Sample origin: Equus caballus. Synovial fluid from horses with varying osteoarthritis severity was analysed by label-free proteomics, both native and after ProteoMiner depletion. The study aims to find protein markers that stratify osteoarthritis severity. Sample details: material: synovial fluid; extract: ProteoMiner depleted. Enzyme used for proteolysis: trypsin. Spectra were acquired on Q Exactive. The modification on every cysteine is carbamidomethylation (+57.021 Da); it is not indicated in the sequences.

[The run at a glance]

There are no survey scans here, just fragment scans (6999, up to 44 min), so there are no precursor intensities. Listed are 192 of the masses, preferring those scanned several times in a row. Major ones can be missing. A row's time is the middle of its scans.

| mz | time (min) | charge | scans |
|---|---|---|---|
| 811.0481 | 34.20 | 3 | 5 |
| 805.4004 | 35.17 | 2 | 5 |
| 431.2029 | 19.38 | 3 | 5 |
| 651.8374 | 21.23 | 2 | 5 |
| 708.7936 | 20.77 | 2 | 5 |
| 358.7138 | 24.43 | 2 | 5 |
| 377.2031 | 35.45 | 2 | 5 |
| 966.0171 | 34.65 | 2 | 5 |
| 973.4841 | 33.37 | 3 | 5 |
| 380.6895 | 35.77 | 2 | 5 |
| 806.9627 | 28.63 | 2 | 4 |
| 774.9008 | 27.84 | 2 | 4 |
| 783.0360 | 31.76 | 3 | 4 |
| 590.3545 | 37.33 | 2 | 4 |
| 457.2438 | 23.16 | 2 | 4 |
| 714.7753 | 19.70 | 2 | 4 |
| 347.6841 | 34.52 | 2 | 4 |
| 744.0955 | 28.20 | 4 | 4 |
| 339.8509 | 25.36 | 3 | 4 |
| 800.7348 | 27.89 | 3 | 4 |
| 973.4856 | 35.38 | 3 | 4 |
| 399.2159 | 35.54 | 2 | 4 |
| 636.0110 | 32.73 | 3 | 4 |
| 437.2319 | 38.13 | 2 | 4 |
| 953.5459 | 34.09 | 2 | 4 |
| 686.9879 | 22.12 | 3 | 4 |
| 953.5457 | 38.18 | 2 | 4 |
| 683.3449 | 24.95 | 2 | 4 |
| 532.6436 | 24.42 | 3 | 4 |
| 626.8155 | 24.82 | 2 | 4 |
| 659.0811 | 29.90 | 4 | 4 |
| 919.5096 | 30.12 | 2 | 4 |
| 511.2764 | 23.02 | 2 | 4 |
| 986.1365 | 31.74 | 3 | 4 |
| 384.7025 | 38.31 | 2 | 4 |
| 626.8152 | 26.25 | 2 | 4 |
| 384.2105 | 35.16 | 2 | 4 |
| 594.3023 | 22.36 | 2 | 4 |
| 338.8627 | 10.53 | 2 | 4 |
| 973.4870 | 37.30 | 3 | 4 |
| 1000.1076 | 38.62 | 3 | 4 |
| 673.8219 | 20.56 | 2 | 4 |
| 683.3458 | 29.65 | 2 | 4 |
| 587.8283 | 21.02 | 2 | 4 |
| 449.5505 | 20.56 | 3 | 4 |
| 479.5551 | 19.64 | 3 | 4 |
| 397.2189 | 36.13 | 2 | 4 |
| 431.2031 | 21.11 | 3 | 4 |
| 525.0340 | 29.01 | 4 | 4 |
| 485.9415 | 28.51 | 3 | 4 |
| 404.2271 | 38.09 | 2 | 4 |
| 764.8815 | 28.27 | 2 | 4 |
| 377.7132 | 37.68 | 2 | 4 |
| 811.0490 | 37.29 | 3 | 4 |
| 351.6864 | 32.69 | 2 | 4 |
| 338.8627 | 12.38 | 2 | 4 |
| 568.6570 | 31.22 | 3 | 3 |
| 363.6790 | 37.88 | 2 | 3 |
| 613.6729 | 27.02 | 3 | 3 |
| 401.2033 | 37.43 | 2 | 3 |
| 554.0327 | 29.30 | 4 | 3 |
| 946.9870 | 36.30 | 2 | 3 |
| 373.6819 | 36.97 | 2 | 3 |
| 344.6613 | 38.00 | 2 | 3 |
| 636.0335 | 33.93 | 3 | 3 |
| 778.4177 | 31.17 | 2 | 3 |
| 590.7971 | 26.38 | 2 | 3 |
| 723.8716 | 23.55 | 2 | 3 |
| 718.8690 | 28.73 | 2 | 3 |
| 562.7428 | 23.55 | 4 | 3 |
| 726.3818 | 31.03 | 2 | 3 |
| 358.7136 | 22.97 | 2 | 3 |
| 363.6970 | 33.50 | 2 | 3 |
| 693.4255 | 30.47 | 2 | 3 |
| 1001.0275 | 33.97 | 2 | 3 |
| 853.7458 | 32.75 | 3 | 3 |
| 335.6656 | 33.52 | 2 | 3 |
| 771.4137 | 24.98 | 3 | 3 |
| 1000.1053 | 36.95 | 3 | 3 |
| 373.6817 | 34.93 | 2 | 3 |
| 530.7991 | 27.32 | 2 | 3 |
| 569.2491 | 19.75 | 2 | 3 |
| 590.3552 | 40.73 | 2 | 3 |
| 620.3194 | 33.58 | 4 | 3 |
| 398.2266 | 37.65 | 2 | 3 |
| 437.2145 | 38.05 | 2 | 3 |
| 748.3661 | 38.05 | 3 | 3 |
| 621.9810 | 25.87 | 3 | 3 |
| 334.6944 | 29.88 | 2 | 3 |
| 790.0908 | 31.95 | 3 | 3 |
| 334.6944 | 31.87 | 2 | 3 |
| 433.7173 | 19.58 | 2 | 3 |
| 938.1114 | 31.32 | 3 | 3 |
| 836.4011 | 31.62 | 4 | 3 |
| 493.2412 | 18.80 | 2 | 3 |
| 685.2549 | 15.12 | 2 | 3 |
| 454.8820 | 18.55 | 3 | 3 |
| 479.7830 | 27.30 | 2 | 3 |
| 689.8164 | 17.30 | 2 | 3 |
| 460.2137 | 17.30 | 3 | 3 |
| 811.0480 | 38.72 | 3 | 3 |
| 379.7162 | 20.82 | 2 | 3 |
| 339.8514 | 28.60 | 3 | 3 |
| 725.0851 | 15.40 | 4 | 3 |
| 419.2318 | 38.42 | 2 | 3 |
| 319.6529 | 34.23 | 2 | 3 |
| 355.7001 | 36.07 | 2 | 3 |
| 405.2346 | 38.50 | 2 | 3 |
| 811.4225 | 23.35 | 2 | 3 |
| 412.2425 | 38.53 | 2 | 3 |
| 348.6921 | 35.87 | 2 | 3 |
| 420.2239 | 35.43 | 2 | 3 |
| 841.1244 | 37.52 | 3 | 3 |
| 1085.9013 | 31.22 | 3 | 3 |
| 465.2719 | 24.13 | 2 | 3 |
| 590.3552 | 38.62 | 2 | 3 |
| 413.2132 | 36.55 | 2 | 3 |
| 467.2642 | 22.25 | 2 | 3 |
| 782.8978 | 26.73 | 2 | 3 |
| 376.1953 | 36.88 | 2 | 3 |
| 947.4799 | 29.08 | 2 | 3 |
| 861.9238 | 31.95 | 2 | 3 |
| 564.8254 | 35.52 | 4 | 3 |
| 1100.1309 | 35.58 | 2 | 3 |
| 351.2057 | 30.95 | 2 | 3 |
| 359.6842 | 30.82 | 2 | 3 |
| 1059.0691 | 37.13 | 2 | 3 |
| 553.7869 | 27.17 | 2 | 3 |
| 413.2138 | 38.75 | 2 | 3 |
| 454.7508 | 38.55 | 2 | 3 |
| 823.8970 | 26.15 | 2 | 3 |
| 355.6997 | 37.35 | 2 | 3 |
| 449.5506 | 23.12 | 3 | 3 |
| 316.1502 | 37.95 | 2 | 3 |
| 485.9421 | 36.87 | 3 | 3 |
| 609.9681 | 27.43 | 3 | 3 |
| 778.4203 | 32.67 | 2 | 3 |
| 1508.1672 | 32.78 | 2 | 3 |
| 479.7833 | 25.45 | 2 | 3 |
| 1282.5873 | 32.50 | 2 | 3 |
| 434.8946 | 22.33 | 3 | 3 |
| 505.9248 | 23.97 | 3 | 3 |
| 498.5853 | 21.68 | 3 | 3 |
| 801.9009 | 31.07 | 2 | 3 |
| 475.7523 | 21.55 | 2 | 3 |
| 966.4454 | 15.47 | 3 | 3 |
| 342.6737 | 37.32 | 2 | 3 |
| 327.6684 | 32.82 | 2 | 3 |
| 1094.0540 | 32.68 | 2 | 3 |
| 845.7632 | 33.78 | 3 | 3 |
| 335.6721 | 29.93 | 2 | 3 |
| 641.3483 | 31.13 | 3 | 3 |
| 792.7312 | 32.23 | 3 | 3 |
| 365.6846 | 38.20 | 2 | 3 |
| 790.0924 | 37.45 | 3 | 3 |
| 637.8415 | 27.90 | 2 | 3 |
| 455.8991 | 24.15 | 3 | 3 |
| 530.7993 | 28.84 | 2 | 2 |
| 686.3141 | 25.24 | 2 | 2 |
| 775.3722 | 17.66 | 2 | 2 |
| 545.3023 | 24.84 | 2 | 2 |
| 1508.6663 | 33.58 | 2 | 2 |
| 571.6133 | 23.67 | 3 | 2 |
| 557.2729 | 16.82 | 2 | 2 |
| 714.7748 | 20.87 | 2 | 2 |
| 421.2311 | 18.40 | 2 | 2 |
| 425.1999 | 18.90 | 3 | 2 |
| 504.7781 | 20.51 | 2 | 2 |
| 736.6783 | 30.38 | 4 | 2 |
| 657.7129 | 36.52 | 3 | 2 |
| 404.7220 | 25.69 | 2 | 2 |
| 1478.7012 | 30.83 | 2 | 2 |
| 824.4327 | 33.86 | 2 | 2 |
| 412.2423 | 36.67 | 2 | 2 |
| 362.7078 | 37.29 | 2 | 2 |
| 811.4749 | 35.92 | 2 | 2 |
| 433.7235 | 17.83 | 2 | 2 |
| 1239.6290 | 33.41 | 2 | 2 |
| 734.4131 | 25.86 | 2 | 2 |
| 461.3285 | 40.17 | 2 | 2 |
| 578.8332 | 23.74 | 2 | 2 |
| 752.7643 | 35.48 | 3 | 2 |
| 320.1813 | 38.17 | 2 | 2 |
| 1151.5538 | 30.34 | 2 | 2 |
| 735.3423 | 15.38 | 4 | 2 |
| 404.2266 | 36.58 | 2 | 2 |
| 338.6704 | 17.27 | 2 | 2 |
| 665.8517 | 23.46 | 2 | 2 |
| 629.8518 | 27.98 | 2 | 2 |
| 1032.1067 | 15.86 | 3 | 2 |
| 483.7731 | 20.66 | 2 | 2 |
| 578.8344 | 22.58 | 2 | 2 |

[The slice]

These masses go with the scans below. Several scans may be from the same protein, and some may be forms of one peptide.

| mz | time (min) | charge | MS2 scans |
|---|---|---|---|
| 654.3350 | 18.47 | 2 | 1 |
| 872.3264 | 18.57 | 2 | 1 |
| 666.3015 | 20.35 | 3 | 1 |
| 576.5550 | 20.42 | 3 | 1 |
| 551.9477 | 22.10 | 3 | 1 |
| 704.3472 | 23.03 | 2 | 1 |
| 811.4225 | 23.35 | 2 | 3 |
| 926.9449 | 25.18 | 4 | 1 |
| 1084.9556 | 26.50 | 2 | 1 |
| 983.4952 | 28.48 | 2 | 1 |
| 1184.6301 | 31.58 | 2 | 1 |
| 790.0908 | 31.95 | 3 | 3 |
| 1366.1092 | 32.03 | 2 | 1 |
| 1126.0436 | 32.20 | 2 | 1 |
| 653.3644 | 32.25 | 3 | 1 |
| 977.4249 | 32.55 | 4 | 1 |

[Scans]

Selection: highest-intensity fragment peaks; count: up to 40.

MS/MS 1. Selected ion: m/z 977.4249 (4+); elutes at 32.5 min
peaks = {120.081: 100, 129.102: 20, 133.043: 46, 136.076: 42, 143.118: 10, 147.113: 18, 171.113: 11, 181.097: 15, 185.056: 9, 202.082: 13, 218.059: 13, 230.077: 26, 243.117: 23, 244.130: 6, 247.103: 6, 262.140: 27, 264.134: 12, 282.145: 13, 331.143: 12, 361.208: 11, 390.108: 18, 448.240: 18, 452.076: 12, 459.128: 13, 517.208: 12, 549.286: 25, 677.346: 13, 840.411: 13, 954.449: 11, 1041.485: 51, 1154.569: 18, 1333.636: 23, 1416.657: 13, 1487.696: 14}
Peak annotations: 147.11 (y1); 262.14 (y2); 361.21 (y3); 448.24 (y4); 549.29 (y5); 677.35 (y6); 840.41 (y7); 954.45 (y8); 1041.49 (y9); 1154.57 (y10); 1416.66 (y12); 1487.70 (y13); 230.08 (b2); 390.11 (b3); 129.10 (y1-H2O); 244.13 (y2-H2O); 202.08 (a2); 143.12 (internal GI-CO); 171.11 (internal GI); 218.06 (internal CG); 331.14 (internal CGI); 517.21 (internal PTTCG); 120.08 (immonium F); 133.04 (immonium C(cam)); 136.08 (immonium Y)
Candidates:
- DNCCILDERFGSYCPTTCGIADFLSNYQTSVDK	probable
Source protein: Fibrinogen gamma chain (FGG, F6W2Y1)

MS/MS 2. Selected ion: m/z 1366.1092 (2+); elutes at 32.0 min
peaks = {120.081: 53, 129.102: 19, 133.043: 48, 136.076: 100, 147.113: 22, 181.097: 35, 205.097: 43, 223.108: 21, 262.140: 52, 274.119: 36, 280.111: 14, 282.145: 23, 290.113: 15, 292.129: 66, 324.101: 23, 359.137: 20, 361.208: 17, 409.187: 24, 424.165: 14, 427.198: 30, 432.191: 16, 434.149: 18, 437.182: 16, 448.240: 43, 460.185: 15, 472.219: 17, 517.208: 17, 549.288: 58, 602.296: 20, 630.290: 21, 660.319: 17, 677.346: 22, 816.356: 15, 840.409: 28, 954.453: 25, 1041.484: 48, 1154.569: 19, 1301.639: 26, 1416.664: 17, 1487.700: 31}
Relative to scan 1, this peptide measures about 1175.47 Da lighter. The peaks in common include that scan's y5, y6, y7, y8, y9, y10, y12 and y13.
Peak annotations: 147.11 (y1); 262.14 (y2); 361.21 (y3); 448.24 (y4); 549.29 (y5); 677.35 (y6); 840.41 (y7); 954.45 (y8); 1041.48 (y9); 1154.57 (y10); 1301.64 (y11); 1416.66 (y12); 1487.70 (y13); 205.10 (b2); 292.13 (b3); 129.10 (y1-H2O); 660.32 (y6-NH3); 274.12 (b3-H2O); 437.18 (b4-H2O); 324.10 (internal YC); 359.14 (internal CPT); 432.19 (internal TCGI); 460.19 (internal CPTT); 517.21 (internal PTTCG); 630.29 (internal PTTCGI); 120.08 (immonium F); 133.04 (immonium C(cam)); 136.08 (immonium Y)
Candidates:
- FGSYCPTTCGIADFLSNYQTSVDK	secure
Source protein: Fibrinogen gamma chain (FGG, F6W2Y1)

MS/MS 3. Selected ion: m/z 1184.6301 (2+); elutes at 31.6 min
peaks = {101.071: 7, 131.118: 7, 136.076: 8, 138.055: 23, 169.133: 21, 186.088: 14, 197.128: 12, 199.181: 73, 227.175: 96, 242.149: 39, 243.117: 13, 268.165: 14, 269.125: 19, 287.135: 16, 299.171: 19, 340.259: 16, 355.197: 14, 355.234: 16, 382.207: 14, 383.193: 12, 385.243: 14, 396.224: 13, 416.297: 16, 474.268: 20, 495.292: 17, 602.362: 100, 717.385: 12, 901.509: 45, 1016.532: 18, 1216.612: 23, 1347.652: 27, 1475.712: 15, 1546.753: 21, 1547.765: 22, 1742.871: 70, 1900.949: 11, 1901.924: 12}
Peak annotations: 416.30 (y3); 602.36 (y5); 717.39 (y6); 901.51 (y8); 1016.53 (y9); 1216.61 (y11); 1347.65 (y12); 1475.71 (y13); 1546.75 (y14); 1742.87 (y16); 1900.95 (y18); 227.18 (b2); 340.26 (b3); 199.18 (a2); 169.13 (internal PV-CO); 186.09 (internal QG); 197.13 (internal PV); 242.15 (internal LQ); 268.17 (internal PVA); 269.13 (internal QGT-H2O); 287.14 (internal QGT); 299.17 (internal LQG); 355.20 (internal GTPV); 355.23 (internal LLQ); 396.22 (internal PVAQ); 101.07 (immonium Q); 1547.77 (y14 13C)
Candidates:
- ILLQGTPVAQMAEDAIDGERLK	secure
Source protein: Complement C3 (C3, A0A9L0RG95)

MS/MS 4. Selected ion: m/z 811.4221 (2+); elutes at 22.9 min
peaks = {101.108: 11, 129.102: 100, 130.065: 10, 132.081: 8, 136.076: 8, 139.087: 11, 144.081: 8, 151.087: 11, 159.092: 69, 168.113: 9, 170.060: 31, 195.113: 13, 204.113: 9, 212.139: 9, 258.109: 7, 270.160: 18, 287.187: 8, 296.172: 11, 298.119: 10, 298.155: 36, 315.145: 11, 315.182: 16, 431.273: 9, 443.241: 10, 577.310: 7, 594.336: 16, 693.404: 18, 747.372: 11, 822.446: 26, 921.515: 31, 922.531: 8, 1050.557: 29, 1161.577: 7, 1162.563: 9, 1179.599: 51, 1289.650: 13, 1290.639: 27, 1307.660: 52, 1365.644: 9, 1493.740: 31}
Peak annotations: 431.27 (y3); 594.34 (y4); 693.40 (y5); 822.45 (y6); 921.52 (y7); 1050.56 (y8); 1179.60 (y9); 1307.66 (y10); 1493.74 (y11); 747.37 (y11++); 315.18 (b2); 443.24 (b3); 129.10 (y1-H2O); 577.31 (y4-NH3); 1162.56 (y9-NH3); 1289.65 (y10-H2O); 1290.64 (y10-NH3); 298.16 (b2-NH3); 101.11 (a1); 287.19 (a2); 258.11 (internal QE); 315.15 (internal WQ); 136.08 (immonium Y); 159.09 (immonium W)
Candidates:
- KWQEEVEVYRQK	secure
Source protein: Apolipoprotein A-I (APOA1, A0A9L0RR06)

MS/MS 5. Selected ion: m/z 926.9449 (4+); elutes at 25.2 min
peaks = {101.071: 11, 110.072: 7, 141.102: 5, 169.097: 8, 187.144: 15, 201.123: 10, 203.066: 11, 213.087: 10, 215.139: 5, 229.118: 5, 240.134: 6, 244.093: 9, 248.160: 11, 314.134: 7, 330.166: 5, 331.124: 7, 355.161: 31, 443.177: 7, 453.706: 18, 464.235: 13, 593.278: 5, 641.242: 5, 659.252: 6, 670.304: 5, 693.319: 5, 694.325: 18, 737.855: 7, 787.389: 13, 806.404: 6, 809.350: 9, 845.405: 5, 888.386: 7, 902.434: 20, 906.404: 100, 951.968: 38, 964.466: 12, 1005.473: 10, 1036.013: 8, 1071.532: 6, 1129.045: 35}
Peak annotations: 248.16 (y2); 464.24 (y4); 593.28 (y5); 694.33 (y6); 809.35 (y7); 906.40 (y8); 453.71 (y8++); 1005.47 (y9); 215.14 (b2); 330.17 (b3); 693.32 (b6); 806.40 (b7); 902.43 (b16++); 951.97 (b17++); 1036.01 (b19++); 1071.53 (b20++); 1129.05 (b21++); 888.39 (y8-H2O); 187.14 (a2); 141.10 (internal PA-CO); 169.10 (internal PA); 201.12 (internal LS); 203.07 (internal SD); 213.09 (internal DP); 229.12 (internal LD); 240.13 (internal PAA); 244.09 (internal DQ); 314.13 (internal PDT); 331.12 (internal SDQ); 355.16 (internal PAAD); 443.18 (internal PDTE); 659.25 (internal PDTESE); 101.07 (immonium Q); 110.07 (immonium H)
Candidates:
- TLDPEHLGQNGVQREEVPAADLSDQVPDTESETK	probable
Source protein: Complement C3 (C3, A0A9L0RG95)

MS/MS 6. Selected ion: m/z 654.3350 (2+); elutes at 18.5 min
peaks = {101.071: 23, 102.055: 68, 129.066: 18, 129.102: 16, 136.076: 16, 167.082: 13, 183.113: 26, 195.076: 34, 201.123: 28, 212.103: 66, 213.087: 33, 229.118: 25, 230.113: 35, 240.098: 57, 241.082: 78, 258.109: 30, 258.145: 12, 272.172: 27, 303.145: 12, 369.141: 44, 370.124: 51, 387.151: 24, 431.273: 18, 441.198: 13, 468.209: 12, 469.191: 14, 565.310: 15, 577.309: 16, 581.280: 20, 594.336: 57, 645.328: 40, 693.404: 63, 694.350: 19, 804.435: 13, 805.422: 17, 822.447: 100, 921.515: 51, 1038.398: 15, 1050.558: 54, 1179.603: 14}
Relative to scan 4, this peptide measures about 314.17 Da lighter. Shared peaks include that scan's y3, y4, y5, y6, y7, y8 and y9.
Peak annotations: 431.27 (y3); 594.34 (y4); 693.40 (y5); 822.45 (y6); 921.52 (y7); 1050.56 (y8); 1179.60 (y9); 258.11 (b2); 387.15 (b3); 581.28 (b9++); 129.10 (y1-H2O); 258.15 (y2-NH3); 577.31 (y4-NH3); 804.44 (y6-H2O); 805.42 (y6-NH3); 240.10 (b2-H2O); 241.08 (b2-NH3); 369.14 (b3-H2O); 370.12 (b3-NH3); 468.21 (b4-H2O); 469.19 (b4-NH3); 101.07 (a1); 230.11 (a2); 645.33 (precursor-H2O++); 201.12 (internal EV-CO); 229.12 (internal EV); 102.06 (immonium E); 136.08 (immonium Y)
Candidates:
- QEEVEVYRQK	secure
Source protein: Apolipoprotein A-I (APOA1, A0A9L0RR06)

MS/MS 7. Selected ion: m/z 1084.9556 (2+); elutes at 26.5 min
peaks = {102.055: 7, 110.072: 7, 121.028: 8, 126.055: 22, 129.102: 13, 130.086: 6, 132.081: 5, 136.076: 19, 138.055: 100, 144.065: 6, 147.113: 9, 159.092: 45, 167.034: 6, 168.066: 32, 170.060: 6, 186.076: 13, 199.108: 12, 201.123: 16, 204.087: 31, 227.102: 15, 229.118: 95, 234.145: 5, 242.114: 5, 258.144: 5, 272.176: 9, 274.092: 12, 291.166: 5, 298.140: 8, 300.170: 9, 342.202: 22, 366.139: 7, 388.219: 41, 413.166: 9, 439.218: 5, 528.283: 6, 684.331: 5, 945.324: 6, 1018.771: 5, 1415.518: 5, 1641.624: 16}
Peak annotations: 147.11 (y1); 439.22 (y3); 1415.52 (y11); 1641.62 (y13); 229.12 (b2); 342.20 (b3); 528.28 (b4); 129.10 (y1-H2O); 130.09 (y1-NH3); 258.14 (y2-H2O); 201.12 (a2); 298.14 (internal PEA); 413.17 (internal PEAD); 102.06 (immonium E); 136.08 (immonium Y); 159.09 (immonium W)
Candidates:
- VELWPEADECQDEEYEK	probable
Source protein: Complement C3 (C3, A0A9L0RG95)

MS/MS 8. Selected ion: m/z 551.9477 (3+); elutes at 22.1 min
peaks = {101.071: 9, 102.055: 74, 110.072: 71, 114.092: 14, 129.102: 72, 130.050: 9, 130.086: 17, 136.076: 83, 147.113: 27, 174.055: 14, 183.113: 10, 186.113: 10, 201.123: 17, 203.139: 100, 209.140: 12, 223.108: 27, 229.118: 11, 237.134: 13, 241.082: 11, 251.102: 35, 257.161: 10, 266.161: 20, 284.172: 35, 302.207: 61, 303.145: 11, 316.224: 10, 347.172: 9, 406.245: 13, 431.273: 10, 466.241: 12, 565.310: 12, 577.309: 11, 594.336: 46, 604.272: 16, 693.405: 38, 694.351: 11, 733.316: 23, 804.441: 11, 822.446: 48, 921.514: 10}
Compared with scan 4, this peptide measures about 31.99 Da heavier. Shared peaks include scan 4's y3, y4, y5, y6 and y7. Moved by the same mass: scan 4's b2 to 347.17.
Peak annotations: 147.11 (y1); 431.27 (y3); 594.34 (y4); 693.41 (y5); 822.45 (y6); 921.51 (y7); 347.17 (b2); 604.27 (b4); 733.32 (b5); 129.10 (y1-H2O); 130.09 (y1-NH3); 257.16 (y2-H2O); 577.31 (y4-NH3); 804.44 (y6-H2O); 101.07 (immonium Q); 102.06 (immonium E); 136.08 (immonium Y)
Candidates:
- KW[Dioxidation]QEEVEVYRQK	probable
Source protein: Apolipoprotein A-I (APOA1, A0A9L0RR06)

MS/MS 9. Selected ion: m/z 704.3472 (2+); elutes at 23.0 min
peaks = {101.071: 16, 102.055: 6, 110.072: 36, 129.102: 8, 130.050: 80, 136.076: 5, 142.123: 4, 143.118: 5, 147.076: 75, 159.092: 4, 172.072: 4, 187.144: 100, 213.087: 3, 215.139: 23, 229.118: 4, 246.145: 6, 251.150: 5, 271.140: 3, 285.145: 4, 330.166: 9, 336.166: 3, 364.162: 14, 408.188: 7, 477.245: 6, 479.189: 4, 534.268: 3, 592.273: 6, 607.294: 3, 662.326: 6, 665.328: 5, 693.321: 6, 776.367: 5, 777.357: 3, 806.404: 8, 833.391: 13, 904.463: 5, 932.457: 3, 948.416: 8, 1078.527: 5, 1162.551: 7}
Against scan 5, this peptide measures about 2297.07 Da lighter. Shared peaks include that scan's b2, b3, b6 and b7.
Peak annotations: 147.08 (y1); 246.15 (y2); 1078.53 (y10); 215.14 (b2); 330.17 (b3); 693.32 (b6); 806.40 (b7); 1162.55 (b11); 130.05 (y1-NH3); 229.12 (y2-NH3); 187.14 (a2); 665.33 (a6); 172.07 (internal NG); 213.09 (internal DP); 251.15 (internal HL); 271.14 (internal NGV); 364.16 (internal PEH); 477.25 (internal PEHL); 479.19 (internal DPEH); 534.27 (internal PEHLG); 662.33 (internal PEHLGQ); 101.07 (immonium Q); 102.06 (immonium E); 110.07 (immonium H)
Candidates:
- TLDPEHLGQNGVQ	secure
Source protein: Complement C3 (C3, A0A9L0RG95)

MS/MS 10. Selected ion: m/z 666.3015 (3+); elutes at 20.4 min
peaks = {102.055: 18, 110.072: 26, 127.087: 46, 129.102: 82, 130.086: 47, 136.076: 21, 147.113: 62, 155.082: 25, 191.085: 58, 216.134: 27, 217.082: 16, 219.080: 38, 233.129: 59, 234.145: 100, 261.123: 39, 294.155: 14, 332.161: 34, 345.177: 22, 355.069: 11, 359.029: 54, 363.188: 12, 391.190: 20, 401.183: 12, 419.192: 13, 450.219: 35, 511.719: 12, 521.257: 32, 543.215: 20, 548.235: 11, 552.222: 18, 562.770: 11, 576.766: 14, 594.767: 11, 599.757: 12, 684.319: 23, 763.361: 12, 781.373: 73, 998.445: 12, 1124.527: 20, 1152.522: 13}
Peak annotations: 147.11 (y1); 234.15 (y2); 363.19 (y3); 450.22 (y4); 521.26 (y5); 684.32 (y6); 781.37 (y7); 391.19 (y7++); 219.08 (b2); 552.22 (b9++); 129.10 (y1-H2O); 130.09 (y1-NH3); 216.13 (y2-H2O); 345.18 (y3-H2O); 763.36 (y7-H2O); 155.08 (b2-CH4SO); 543.22 (b9-H2O++); 1152.52 (b10-CH4SO); 599.76 (b10-H2O++); 191.09 (a2); 217.08 (internal SE); 233.13 (internal PY-CO); 261.12 (internal PY); 332.16 (internal PYA); 419.19 (internal PYAS); 548.24 (internal PYASE); 102.06 (immonium E); 110.07 (immonium H); 136.08 (immonium Y)
Candidates:
- M[Oxidation]ATQHRDCSLPYASESK	secure
Source protein: Fibulin-1 (FBLN1, A0A3Q2GXX5)

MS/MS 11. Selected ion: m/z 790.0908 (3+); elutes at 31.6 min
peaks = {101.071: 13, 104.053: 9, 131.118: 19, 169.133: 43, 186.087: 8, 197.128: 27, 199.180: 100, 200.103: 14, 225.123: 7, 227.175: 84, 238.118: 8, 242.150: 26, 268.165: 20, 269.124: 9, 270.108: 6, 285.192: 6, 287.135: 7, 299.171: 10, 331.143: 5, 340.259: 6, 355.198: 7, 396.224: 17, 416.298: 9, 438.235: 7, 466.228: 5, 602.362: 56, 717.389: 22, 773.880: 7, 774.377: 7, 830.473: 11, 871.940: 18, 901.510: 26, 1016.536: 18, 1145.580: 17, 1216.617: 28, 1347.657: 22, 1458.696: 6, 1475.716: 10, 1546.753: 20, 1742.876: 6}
The same neutral mass as scan 3, at another charge and at about the same time. Recurring here: that scan's y6, y8, y9, y11, y12, y13, y14 and y16.
Peak annotations: 416.30 (y3); 602.36 (y5); 717.39 (y6); 830.47 (y7); 901.51 (y8); 1016.54 (y9); 1145.58 (y10); 1216.62 (y11); 1347.66 (y12); 1475.72 (y13); 1546.75 (y14); 773.88 (y14++); 1742.88 (y16); 871.94 (y16++); 227.18 (b2); 340.26 (b3); 1458.70 (y13-NH3); 199.18 (a2); 169.13 (internal PV-CO); 186.09 (internal QG); 197.13 (internal PV); 200.10 (internal AQ); 242.15 (internal LQ); 268.17 (internal PVA); 269.12 (internal QGT-H2O); 287.14 (internal QGT); 299.17 (internal LQG); 331.14 (internal AQM); 355.20 (internal GTPV); 396.22 (internal PVAQ); 101.07 (immonium Q); 104.05 (immonium M); 774.38 (y14++ 13C)
Candidates:
- ILLQGTPVAQMAEDAIDGERLK	secure
Source protein: Complement C3 (C3, A0A9L0RG95)

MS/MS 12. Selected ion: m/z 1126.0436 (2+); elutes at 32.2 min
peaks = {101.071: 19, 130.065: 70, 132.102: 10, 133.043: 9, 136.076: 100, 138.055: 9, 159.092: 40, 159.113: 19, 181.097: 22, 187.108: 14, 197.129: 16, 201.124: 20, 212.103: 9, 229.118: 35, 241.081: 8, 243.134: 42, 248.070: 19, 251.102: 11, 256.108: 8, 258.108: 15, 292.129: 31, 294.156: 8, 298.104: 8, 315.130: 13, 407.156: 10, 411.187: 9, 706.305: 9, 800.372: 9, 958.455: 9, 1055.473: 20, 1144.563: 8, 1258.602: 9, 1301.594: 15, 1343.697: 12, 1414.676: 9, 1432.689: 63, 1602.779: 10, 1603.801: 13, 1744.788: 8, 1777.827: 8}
Peak annotations: 132.10 (y1); 1432.69 (y12); 229.12 (b2); 706.31 (b6); 1258.60 (b11); 243.13 (y2-H2O); 1414.68 (y12-H2O); 201.12 (a2); 159.11 (internal SV-CO); 187.11 (internal SV); 248.07 (internal SC); 258.11 (internal QE); 292.13 (internal YQ); 315.13 (internal QEG); 407.16 (internal DYQ); 101.07 (immonium Q); 133.04 (immonium C(cam)); 136.08 (immonium Y); 159.09 (immonium W)
Candidates:
- LDYQEGLPGREISCWSVEL	probable
Source protein: Inter-alpha-trypsin inhibitor heavy chain 4 (ITIH4, A0A3Q2H3F6)

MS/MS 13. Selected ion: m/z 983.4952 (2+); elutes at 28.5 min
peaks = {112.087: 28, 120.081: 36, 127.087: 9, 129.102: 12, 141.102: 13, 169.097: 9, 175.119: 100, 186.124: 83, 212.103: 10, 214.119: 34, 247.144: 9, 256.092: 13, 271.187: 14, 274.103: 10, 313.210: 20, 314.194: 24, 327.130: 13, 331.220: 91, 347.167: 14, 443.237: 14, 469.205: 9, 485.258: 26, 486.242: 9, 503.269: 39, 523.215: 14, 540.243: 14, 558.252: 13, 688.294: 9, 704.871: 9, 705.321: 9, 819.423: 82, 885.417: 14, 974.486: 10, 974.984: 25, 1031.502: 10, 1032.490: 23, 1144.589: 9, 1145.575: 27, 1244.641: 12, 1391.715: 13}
Peak annotations: 175.12 (y1); 331.22 (y2); 503.27 (y4); 704.87 (y12++); 819.42 (y15++); 214.12 (b2); 558.25 (b6); 705.32 (b7); 313.21 (y2-H2O); 314.19 (y2-NH3); 485.26 (y4-H2O); 486.24 (y4-NH3); 885.42 (y8-NH3); 1031.50 (y9-H2O); 1032.49 (y9-NH3); 1144.59 (y10-H2O); 1145.58 (y10-NH3); 1244.64 (y11-NH3); 1391.72 (y12-NH3); 469.21 (b5-H2O); 540.24 (b6-H2O); 688.29 (b7-NH3); 186.12 (a2); 974.49 (precursor-H2O++); 974.98 (precursor-NH3++); 247.14 (internal FV); 256.09 (internal DGT-H2O); 274.10 (internal DGT); 112.09 (immonium R-NH3); 120.08 (immonium F)
Candidates:
- NVDGTAFVIFGVQDGDRR	probable
Source protein: Complement C3 (C3, A0A9L0RG95)

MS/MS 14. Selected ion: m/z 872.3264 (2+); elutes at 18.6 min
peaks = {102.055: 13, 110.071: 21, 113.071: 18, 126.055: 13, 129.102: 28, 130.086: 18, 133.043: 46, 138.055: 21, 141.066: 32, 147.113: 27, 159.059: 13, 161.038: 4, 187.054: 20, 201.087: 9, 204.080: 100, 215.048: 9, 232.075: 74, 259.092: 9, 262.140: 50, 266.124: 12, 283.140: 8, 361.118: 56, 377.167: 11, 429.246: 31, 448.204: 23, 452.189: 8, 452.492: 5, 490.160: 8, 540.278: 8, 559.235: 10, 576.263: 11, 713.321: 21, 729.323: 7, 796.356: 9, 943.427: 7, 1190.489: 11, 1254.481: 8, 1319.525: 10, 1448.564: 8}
Peak annotations: 147.11 (y1); 262.14 (y2); 377.17 (y3); 448.20 (y4); 576.26 (y5); 713.32 (y6); 1254.48 (y10); 232.08 (b2); 361.12 (b3); 490.16 (b4); 129.10 (y1-H2O); 130.09 (y1-NH3); 559.24 (y5-NH3); 796.36 (y7-CH4SO); 943.43 (y8-CH4SO); 1190.49 (y10-CH4SO); 1319.53 (y11-CH4SO); 133.04 (a1); 204.08 (a2); 201.09 (internal AE); 259.09 (internal EE); 266.12 (internal HQ); 452.19 (internal HQAD); 102.06 (immonium E); 110.07 (immonium H)
Candidates:
- CAEESCFM[Oxidation]HQADDK	secure
Source protein: Complement C3 (C3, A0A9L0RG95)

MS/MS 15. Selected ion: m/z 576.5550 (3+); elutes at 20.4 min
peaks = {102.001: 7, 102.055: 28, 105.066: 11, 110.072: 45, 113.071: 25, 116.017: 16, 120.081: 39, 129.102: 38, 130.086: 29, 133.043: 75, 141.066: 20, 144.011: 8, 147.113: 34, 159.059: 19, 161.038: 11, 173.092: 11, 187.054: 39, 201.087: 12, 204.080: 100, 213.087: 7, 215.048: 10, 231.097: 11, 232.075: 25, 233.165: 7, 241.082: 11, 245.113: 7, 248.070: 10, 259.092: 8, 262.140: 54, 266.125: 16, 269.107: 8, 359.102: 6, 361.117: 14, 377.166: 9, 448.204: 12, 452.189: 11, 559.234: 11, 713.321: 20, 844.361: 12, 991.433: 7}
Compared with scan 14, the neutral mass is about 16.00 Da lighter. Recurring here: scan 14's b2, b3, y1, y2, y3, y4 and y6.
Peak annotations: 147.11 (y1); 262.14 (y2); 377.17 (y3); 448.20 (y4); 713.32 (y6); 844.36 (y7); 991.43 (y8); 232.08 (b2); 361.12 (b3); 129.10 (y1-H2O); 130.09 (y1-NH3); 245.11 (y2-NH3); 559.23 (y5-NH3); 133.04 (a1); 204.08 (a2); 173.09 (internal AE-CO); 201.09 (internal AE); 231.10 (internal EE-CO); 241.08 (internal EE-H2O); 248.07 (internal SC); 259.09 (internal EE); 266.13 (internal HQ); 269.11 (internal MH); 452.19 (internal HQAD); 102.06 (immonium E); 110.07 (immonium H); 120.08 (immonium F)
Candidates:
- CAEESCFMHQADDK	secure
Source protein: Complement C3 (C3, A0A9L0RG95)

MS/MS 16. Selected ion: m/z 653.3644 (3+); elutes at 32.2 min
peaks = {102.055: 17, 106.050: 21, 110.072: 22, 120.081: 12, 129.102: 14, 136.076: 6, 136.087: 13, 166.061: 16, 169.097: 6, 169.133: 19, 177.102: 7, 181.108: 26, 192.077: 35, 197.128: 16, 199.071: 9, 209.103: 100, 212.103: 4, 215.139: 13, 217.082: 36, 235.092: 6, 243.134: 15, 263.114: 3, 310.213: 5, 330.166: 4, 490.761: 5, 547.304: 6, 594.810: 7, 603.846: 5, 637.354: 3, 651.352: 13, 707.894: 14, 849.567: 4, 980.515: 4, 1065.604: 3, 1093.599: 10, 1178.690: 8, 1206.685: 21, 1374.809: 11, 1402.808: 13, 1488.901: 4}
Peak annotations: 106.05 (y1); 235.09 (y2); 209.10 (b2); 594.81 (b11++); 651.35 (b12++); 707.89 (b13++); 217.08 (y2-H2O); 330.17 (y3-H2O); 181.11 (a2); 169.10 (internal PA); 169.13 (internal PV-CO); 197.13 (internal PV); 215.14 (internal LE-CO); 243.13 (internal LE); 310.21 (internal LPV); 102.06 (immonium E); 110.07 (immonium H)
Candidates:
- AHPALEDLRQGLLPVLES	probable
Source protein: Apolipoprotein A-I (APOA1, A0A9L0RR06)

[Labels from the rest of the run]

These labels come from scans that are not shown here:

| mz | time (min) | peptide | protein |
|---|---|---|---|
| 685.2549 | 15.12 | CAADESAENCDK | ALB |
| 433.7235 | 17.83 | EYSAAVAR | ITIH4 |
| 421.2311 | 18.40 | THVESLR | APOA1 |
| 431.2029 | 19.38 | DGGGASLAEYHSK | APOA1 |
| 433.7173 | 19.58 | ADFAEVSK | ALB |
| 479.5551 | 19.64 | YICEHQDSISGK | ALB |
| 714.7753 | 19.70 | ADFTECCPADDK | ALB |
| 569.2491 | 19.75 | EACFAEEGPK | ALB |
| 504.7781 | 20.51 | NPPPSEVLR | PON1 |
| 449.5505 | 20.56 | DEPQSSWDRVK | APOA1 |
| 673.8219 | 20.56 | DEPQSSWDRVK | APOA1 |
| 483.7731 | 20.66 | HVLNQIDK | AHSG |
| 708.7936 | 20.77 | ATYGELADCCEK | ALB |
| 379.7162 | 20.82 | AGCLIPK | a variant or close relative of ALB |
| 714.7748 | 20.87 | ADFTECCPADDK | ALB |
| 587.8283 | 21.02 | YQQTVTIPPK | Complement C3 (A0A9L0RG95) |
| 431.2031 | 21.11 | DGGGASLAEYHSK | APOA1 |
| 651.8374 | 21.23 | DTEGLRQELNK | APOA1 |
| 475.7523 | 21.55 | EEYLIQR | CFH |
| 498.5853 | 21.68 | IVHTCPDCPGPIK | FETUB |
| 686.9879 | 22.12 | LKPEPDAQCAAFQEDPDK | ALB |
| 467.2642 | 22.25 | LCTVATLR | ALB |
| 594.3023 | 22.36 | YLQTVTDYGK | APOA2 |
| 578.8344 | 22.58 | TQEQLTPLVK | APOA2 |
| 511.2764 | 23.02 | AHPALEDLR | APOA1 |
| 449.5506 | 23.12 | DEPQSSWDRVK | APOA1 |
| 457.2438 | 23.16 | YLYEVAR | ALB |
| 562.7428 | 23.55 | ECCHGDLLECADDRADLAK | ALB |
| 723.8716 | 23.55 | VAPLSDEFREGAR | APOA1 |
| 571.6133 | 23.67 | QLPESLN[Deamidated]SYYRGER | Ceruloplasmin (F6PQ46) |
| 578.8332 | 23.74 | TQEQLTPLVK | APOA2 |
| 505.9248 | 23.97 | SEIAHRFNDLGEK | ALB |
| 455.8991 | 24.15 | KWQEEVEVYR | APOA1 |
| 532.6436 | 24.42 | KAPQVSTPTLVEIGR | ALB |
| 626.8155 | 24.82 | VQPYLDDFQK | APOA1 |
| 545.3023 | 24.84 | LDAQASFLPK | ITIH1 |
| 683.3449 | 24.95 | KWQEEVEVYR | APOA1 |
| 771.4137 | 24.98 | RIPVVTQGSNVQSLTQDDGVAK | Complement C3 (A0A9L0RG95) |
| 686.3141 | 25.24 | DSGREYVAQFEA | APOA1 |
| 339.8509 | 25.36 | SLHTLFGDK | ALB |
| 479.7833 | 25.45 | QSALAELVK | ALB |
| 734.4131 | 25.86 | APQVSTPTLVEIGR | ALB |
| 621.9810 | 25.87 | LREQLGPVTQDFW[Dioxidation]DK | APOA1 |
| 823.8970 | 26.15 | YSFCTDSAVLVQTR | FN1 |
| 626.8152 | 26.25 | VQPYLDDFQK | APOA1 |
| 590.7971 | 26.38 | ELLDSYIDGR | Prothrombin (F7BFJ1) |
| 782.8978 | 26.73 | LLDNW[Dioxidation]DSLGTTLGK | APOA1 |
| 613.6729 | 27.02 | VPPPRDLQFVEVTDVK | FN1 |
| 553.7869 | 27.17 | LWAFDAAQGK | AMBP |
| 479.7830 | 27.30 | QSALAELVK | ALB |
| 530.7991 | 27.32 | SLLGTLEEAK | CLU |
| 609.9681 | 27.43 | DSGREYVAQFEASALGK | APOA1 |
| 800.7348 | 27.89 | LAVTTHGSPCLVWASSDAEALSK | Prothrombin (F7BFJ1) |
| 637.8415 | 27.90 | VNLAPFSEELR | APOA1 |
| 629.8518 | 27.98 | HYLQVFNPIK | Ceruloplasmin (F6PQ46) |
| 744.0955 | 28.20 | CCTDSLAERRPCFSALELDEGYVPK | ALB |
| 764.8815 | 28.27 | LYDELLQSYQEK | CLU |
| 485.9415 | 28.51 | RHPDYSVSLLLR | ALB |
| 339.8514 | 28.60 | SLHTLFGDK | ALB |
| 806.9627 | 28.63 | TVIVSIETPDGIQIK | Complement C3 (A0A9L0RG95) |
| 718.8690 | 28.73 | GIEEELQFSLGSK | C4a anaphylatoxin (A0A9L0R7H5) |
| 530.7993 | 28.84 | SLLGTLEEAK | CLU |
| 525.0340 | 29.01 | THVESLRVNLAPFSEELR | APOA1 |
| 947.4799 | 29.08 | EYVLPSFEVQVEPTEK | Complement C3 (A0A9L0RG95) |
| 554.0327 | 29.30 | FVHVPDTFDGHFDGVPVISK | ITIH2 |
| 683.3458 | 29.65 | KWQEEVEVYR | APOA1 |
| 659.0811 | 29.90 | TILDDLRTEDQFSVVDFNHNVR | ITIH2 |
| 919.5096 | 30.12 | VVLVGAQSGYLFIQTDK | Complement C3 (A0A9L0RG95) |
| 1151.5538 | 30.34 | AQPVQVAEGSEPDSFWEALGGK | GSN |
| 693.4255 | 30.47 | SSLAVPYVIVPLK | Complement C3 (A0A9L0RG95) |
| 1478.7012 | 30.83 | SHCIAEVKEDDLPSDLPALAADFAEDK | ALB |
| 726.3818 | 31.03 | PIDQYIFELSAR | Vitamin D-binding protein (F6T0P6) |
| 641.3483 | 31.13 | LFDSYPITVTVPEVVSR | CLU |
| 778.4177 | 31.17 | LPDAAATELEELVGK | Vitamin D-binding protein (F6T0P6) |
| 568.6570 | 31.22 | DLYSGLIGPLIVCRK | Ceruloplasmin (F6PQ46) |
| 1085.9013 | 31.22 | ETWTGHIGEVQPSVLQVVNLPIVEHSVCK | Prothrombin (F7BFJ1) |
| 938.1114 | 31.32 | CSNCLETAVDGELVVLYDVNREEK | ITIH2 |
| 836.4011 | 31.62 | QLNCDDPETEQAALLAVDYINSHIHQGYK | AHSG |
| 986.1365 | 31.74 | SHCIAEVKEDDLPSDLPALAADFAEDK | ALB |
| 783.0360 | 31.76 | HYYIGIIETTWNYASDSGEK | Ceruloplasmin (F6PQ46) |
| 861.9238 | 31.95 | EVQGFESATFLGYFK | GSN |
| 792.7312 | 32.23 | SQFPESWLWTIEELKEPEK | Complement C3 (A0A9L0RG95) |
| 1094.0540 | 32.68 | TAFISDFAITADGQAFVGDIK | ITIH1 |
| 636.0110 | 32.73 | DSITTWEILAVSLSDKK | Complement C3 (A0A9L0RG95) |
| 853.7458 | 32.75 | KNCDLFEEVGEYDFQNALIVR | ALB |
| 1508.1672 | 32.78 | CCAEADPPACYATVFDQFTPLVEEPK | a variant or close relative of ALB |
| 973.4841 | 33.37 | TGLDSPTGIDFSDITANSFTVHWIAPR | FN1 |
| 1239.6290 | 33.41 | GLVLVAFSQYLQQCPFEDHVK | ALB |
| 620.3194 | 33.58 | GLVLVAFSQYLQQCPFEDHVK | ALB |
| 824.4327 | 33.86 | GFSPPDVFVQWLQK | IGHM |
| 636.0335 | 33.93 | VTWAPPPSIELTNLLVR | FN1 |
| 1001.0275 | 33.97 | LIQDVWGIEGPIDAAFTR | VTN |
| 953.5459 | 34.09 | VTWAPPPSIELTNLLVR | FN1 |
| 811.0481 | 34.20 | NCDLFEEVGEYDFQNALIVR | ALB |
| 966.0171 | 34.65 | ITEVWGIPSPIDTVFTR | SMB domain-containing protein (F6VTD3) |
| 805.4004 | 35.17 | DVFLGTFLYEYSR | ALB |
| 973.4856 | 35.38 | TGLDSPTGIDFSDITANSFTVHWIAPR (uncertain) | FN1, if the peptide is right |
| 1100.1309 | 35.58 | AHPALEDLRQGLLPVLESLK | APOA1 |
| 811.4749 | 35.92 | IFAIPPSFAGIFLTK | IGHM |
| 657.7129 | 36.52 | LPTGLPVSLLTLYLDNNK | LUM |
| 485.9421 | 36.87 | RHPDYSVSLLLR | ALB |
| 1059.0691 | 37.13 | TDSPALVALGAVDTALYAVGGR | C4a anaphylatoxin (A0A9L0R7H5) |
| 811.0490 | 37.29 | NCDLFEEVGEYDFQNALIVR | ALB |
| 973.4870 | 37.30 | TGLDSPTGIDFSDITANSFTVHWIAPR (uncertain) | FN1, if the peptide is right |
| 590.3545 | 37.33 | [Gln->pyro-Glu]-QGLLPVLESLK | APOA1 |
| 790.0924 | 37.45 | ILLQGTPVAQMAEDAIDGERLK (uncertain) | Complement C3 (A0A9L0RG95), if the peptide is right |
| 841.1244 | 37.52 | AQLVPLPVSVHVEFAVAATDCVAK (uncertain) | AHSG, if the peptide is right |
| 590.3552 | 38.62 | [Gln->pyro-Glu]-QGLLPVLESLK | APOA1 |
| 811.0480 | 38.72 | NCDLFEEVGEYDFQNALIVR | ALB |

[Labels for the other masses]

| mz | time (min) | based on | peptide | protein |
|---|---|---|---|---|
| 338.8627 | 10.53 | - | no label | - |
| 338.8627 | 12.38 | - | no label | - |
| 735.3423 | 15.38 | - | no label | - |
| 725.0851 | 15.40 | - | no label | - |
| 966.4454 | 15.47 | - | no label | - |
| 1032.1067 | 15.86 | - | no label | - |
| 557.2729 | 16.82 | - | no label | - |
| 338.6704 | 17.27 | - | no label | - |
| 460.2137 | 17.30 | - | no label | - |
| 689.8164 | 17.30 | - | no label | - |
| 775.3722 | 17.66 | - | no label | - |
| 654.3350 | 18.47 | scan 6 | QEEVEVYRQK | APOA1 |
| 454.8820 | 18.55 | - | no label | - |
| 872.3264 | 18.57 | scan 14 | CAEESCFM[Oxidation]HQADDK | Complement C3 (A0A9L0RG95) |
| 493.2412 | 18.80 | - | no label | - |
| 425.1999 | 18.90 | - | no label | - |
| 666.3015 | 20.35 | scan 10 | M[Oxidation]ATQHRDCSLPYASESK | FBLN1 |
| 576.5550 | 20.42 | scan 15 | CAEESCFMHQADDK | Complement C3 (A0A9L0RG95) |
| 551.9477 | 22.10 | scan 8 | KW[Dioxidation]QEEVEVYRQK | APOA1 |
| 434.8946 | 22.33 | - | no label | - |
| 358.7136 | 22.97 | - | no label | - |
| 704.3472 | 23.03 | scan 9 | TLDPEHLGQNGVQ | Complement C3 (A0A9L0RG95) |
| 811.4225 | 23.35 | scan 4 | KWQEEVEVYRQK | APOA1 |
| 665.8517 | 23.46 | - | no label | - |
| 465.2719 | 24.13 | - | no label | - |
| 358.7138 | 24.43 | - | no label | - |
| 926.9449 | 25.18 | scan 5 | TLDPEHLGQNGVQREEVPAADLSDQVPDTESETK | Complement C3 (A0A9L0RG95) |
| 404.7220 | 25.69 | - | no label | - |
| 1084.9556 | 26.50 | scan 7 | VELWPEADECQDEEYEK | Complement C3 (A0A9L0RG95) |
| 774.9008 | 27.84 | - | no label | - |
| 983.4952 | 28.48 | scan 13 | NVDGTAFVIFGVQDGDRR | Complement C3 (A0A9L0RG95) |
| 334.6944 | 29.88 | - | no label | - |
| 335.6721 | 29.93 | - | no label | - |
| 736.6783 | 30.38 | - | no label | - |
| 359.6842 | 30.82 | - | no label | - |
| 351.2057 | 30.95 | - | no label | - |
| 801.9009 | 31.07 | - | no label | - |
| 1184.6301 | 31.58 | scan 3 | ILLQGTPVAQMAEDAIDGERLK | Complement C3 (A0A9L0RG95) |
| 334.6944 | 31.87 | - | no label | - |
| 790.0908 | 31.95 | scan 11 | ILLQGTPVAQMAEDAIDGERLK | Complement C3 (A0A9L0RG95) |
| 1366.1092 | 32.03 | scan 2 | FGSYCPTTCGIADFLSNYQTSVDK | FGG |
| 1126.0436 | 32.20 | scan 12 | LDYQEGLPGREISCWSVEL | ITIH4 |
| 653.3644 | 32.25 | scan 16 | AHPALEDLRQGLLPVLES | APOA1 |
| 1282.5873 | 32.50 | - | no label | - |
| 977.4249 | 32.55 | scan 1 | DNCCILDERFGSYCPTTCGIADFLSNYQTSVDK | FGG |
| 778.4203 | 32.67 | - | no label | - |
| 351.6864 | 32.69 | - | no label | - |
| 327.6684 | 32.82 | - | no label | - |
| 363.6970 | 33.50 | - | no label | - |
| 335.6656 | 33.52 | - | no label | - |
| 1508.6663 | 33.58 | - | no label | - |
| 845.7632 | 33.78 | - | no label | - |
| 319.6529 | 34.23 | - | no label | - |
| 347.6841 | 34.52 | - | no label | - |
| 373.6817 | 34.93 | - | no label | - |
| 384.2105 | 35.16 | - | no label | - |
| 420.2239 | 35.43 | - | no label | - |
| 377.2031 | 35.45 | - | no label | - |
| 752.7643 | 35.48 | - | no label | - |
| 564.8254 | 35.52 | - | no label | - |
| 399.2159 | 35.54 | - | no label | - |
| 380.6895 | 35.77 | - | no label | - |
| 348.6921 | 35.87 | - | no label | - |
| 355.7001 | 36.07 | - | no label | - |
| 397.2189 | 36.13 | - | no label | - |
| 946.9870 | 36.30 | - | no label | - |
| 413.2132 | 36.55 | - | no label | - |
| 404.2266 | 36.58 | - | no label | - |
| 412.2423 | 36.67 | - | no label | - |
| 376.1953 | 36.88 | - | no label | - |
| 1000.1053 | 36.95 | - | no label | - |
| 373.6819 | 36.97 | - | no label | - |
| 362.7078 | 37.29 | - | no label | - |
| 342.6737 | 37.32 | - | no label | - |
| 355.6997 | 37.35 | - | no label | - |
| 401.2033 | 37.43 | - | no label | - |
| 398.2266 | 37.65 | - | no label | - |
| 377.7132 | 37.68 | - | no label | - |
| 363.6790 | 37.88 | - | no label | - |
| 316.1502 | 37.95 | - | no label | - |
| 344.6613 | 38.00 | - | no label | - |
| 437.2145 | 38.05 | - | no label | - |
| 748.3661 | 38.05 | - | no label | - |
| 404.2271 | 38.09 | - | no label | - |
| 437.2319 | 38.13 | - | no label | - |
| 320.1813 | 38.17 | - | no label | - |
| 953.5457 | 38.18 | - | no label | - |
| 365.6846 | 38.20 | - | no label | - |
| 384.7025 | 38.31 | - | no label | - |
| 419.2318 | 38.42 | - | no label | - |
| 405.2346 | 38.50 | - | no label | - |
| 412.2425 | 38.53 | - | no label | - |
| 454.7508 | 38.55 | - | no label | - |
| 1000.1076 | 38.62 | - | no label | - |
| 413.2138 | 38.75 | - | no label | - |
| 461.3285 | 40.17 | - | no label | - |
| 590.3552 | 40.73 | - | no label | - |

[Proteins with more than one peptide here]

- Scans 1 and 2: 2 peptides of Fibrinogen gamma chain (FGG, F6W2Y1). These scans cover residues 32-64 of its 444 residues.
- Scans 3, 5, 7, 9, 11, 13, 14 and 15: 6 peptides of Complement C3 (C3, A0A9L0RG95). These scans cover residues 337-354, 1019-1074, 1586-1599 and 1701-1717 of its 1736 residues.
- Scans 4, 6, 8 and 16: 3 peptides of Apolipoprotein A-I (APOA1, A0A9L0RR06). These scans cover residues 130-141 and 215-232 of its 251 residues.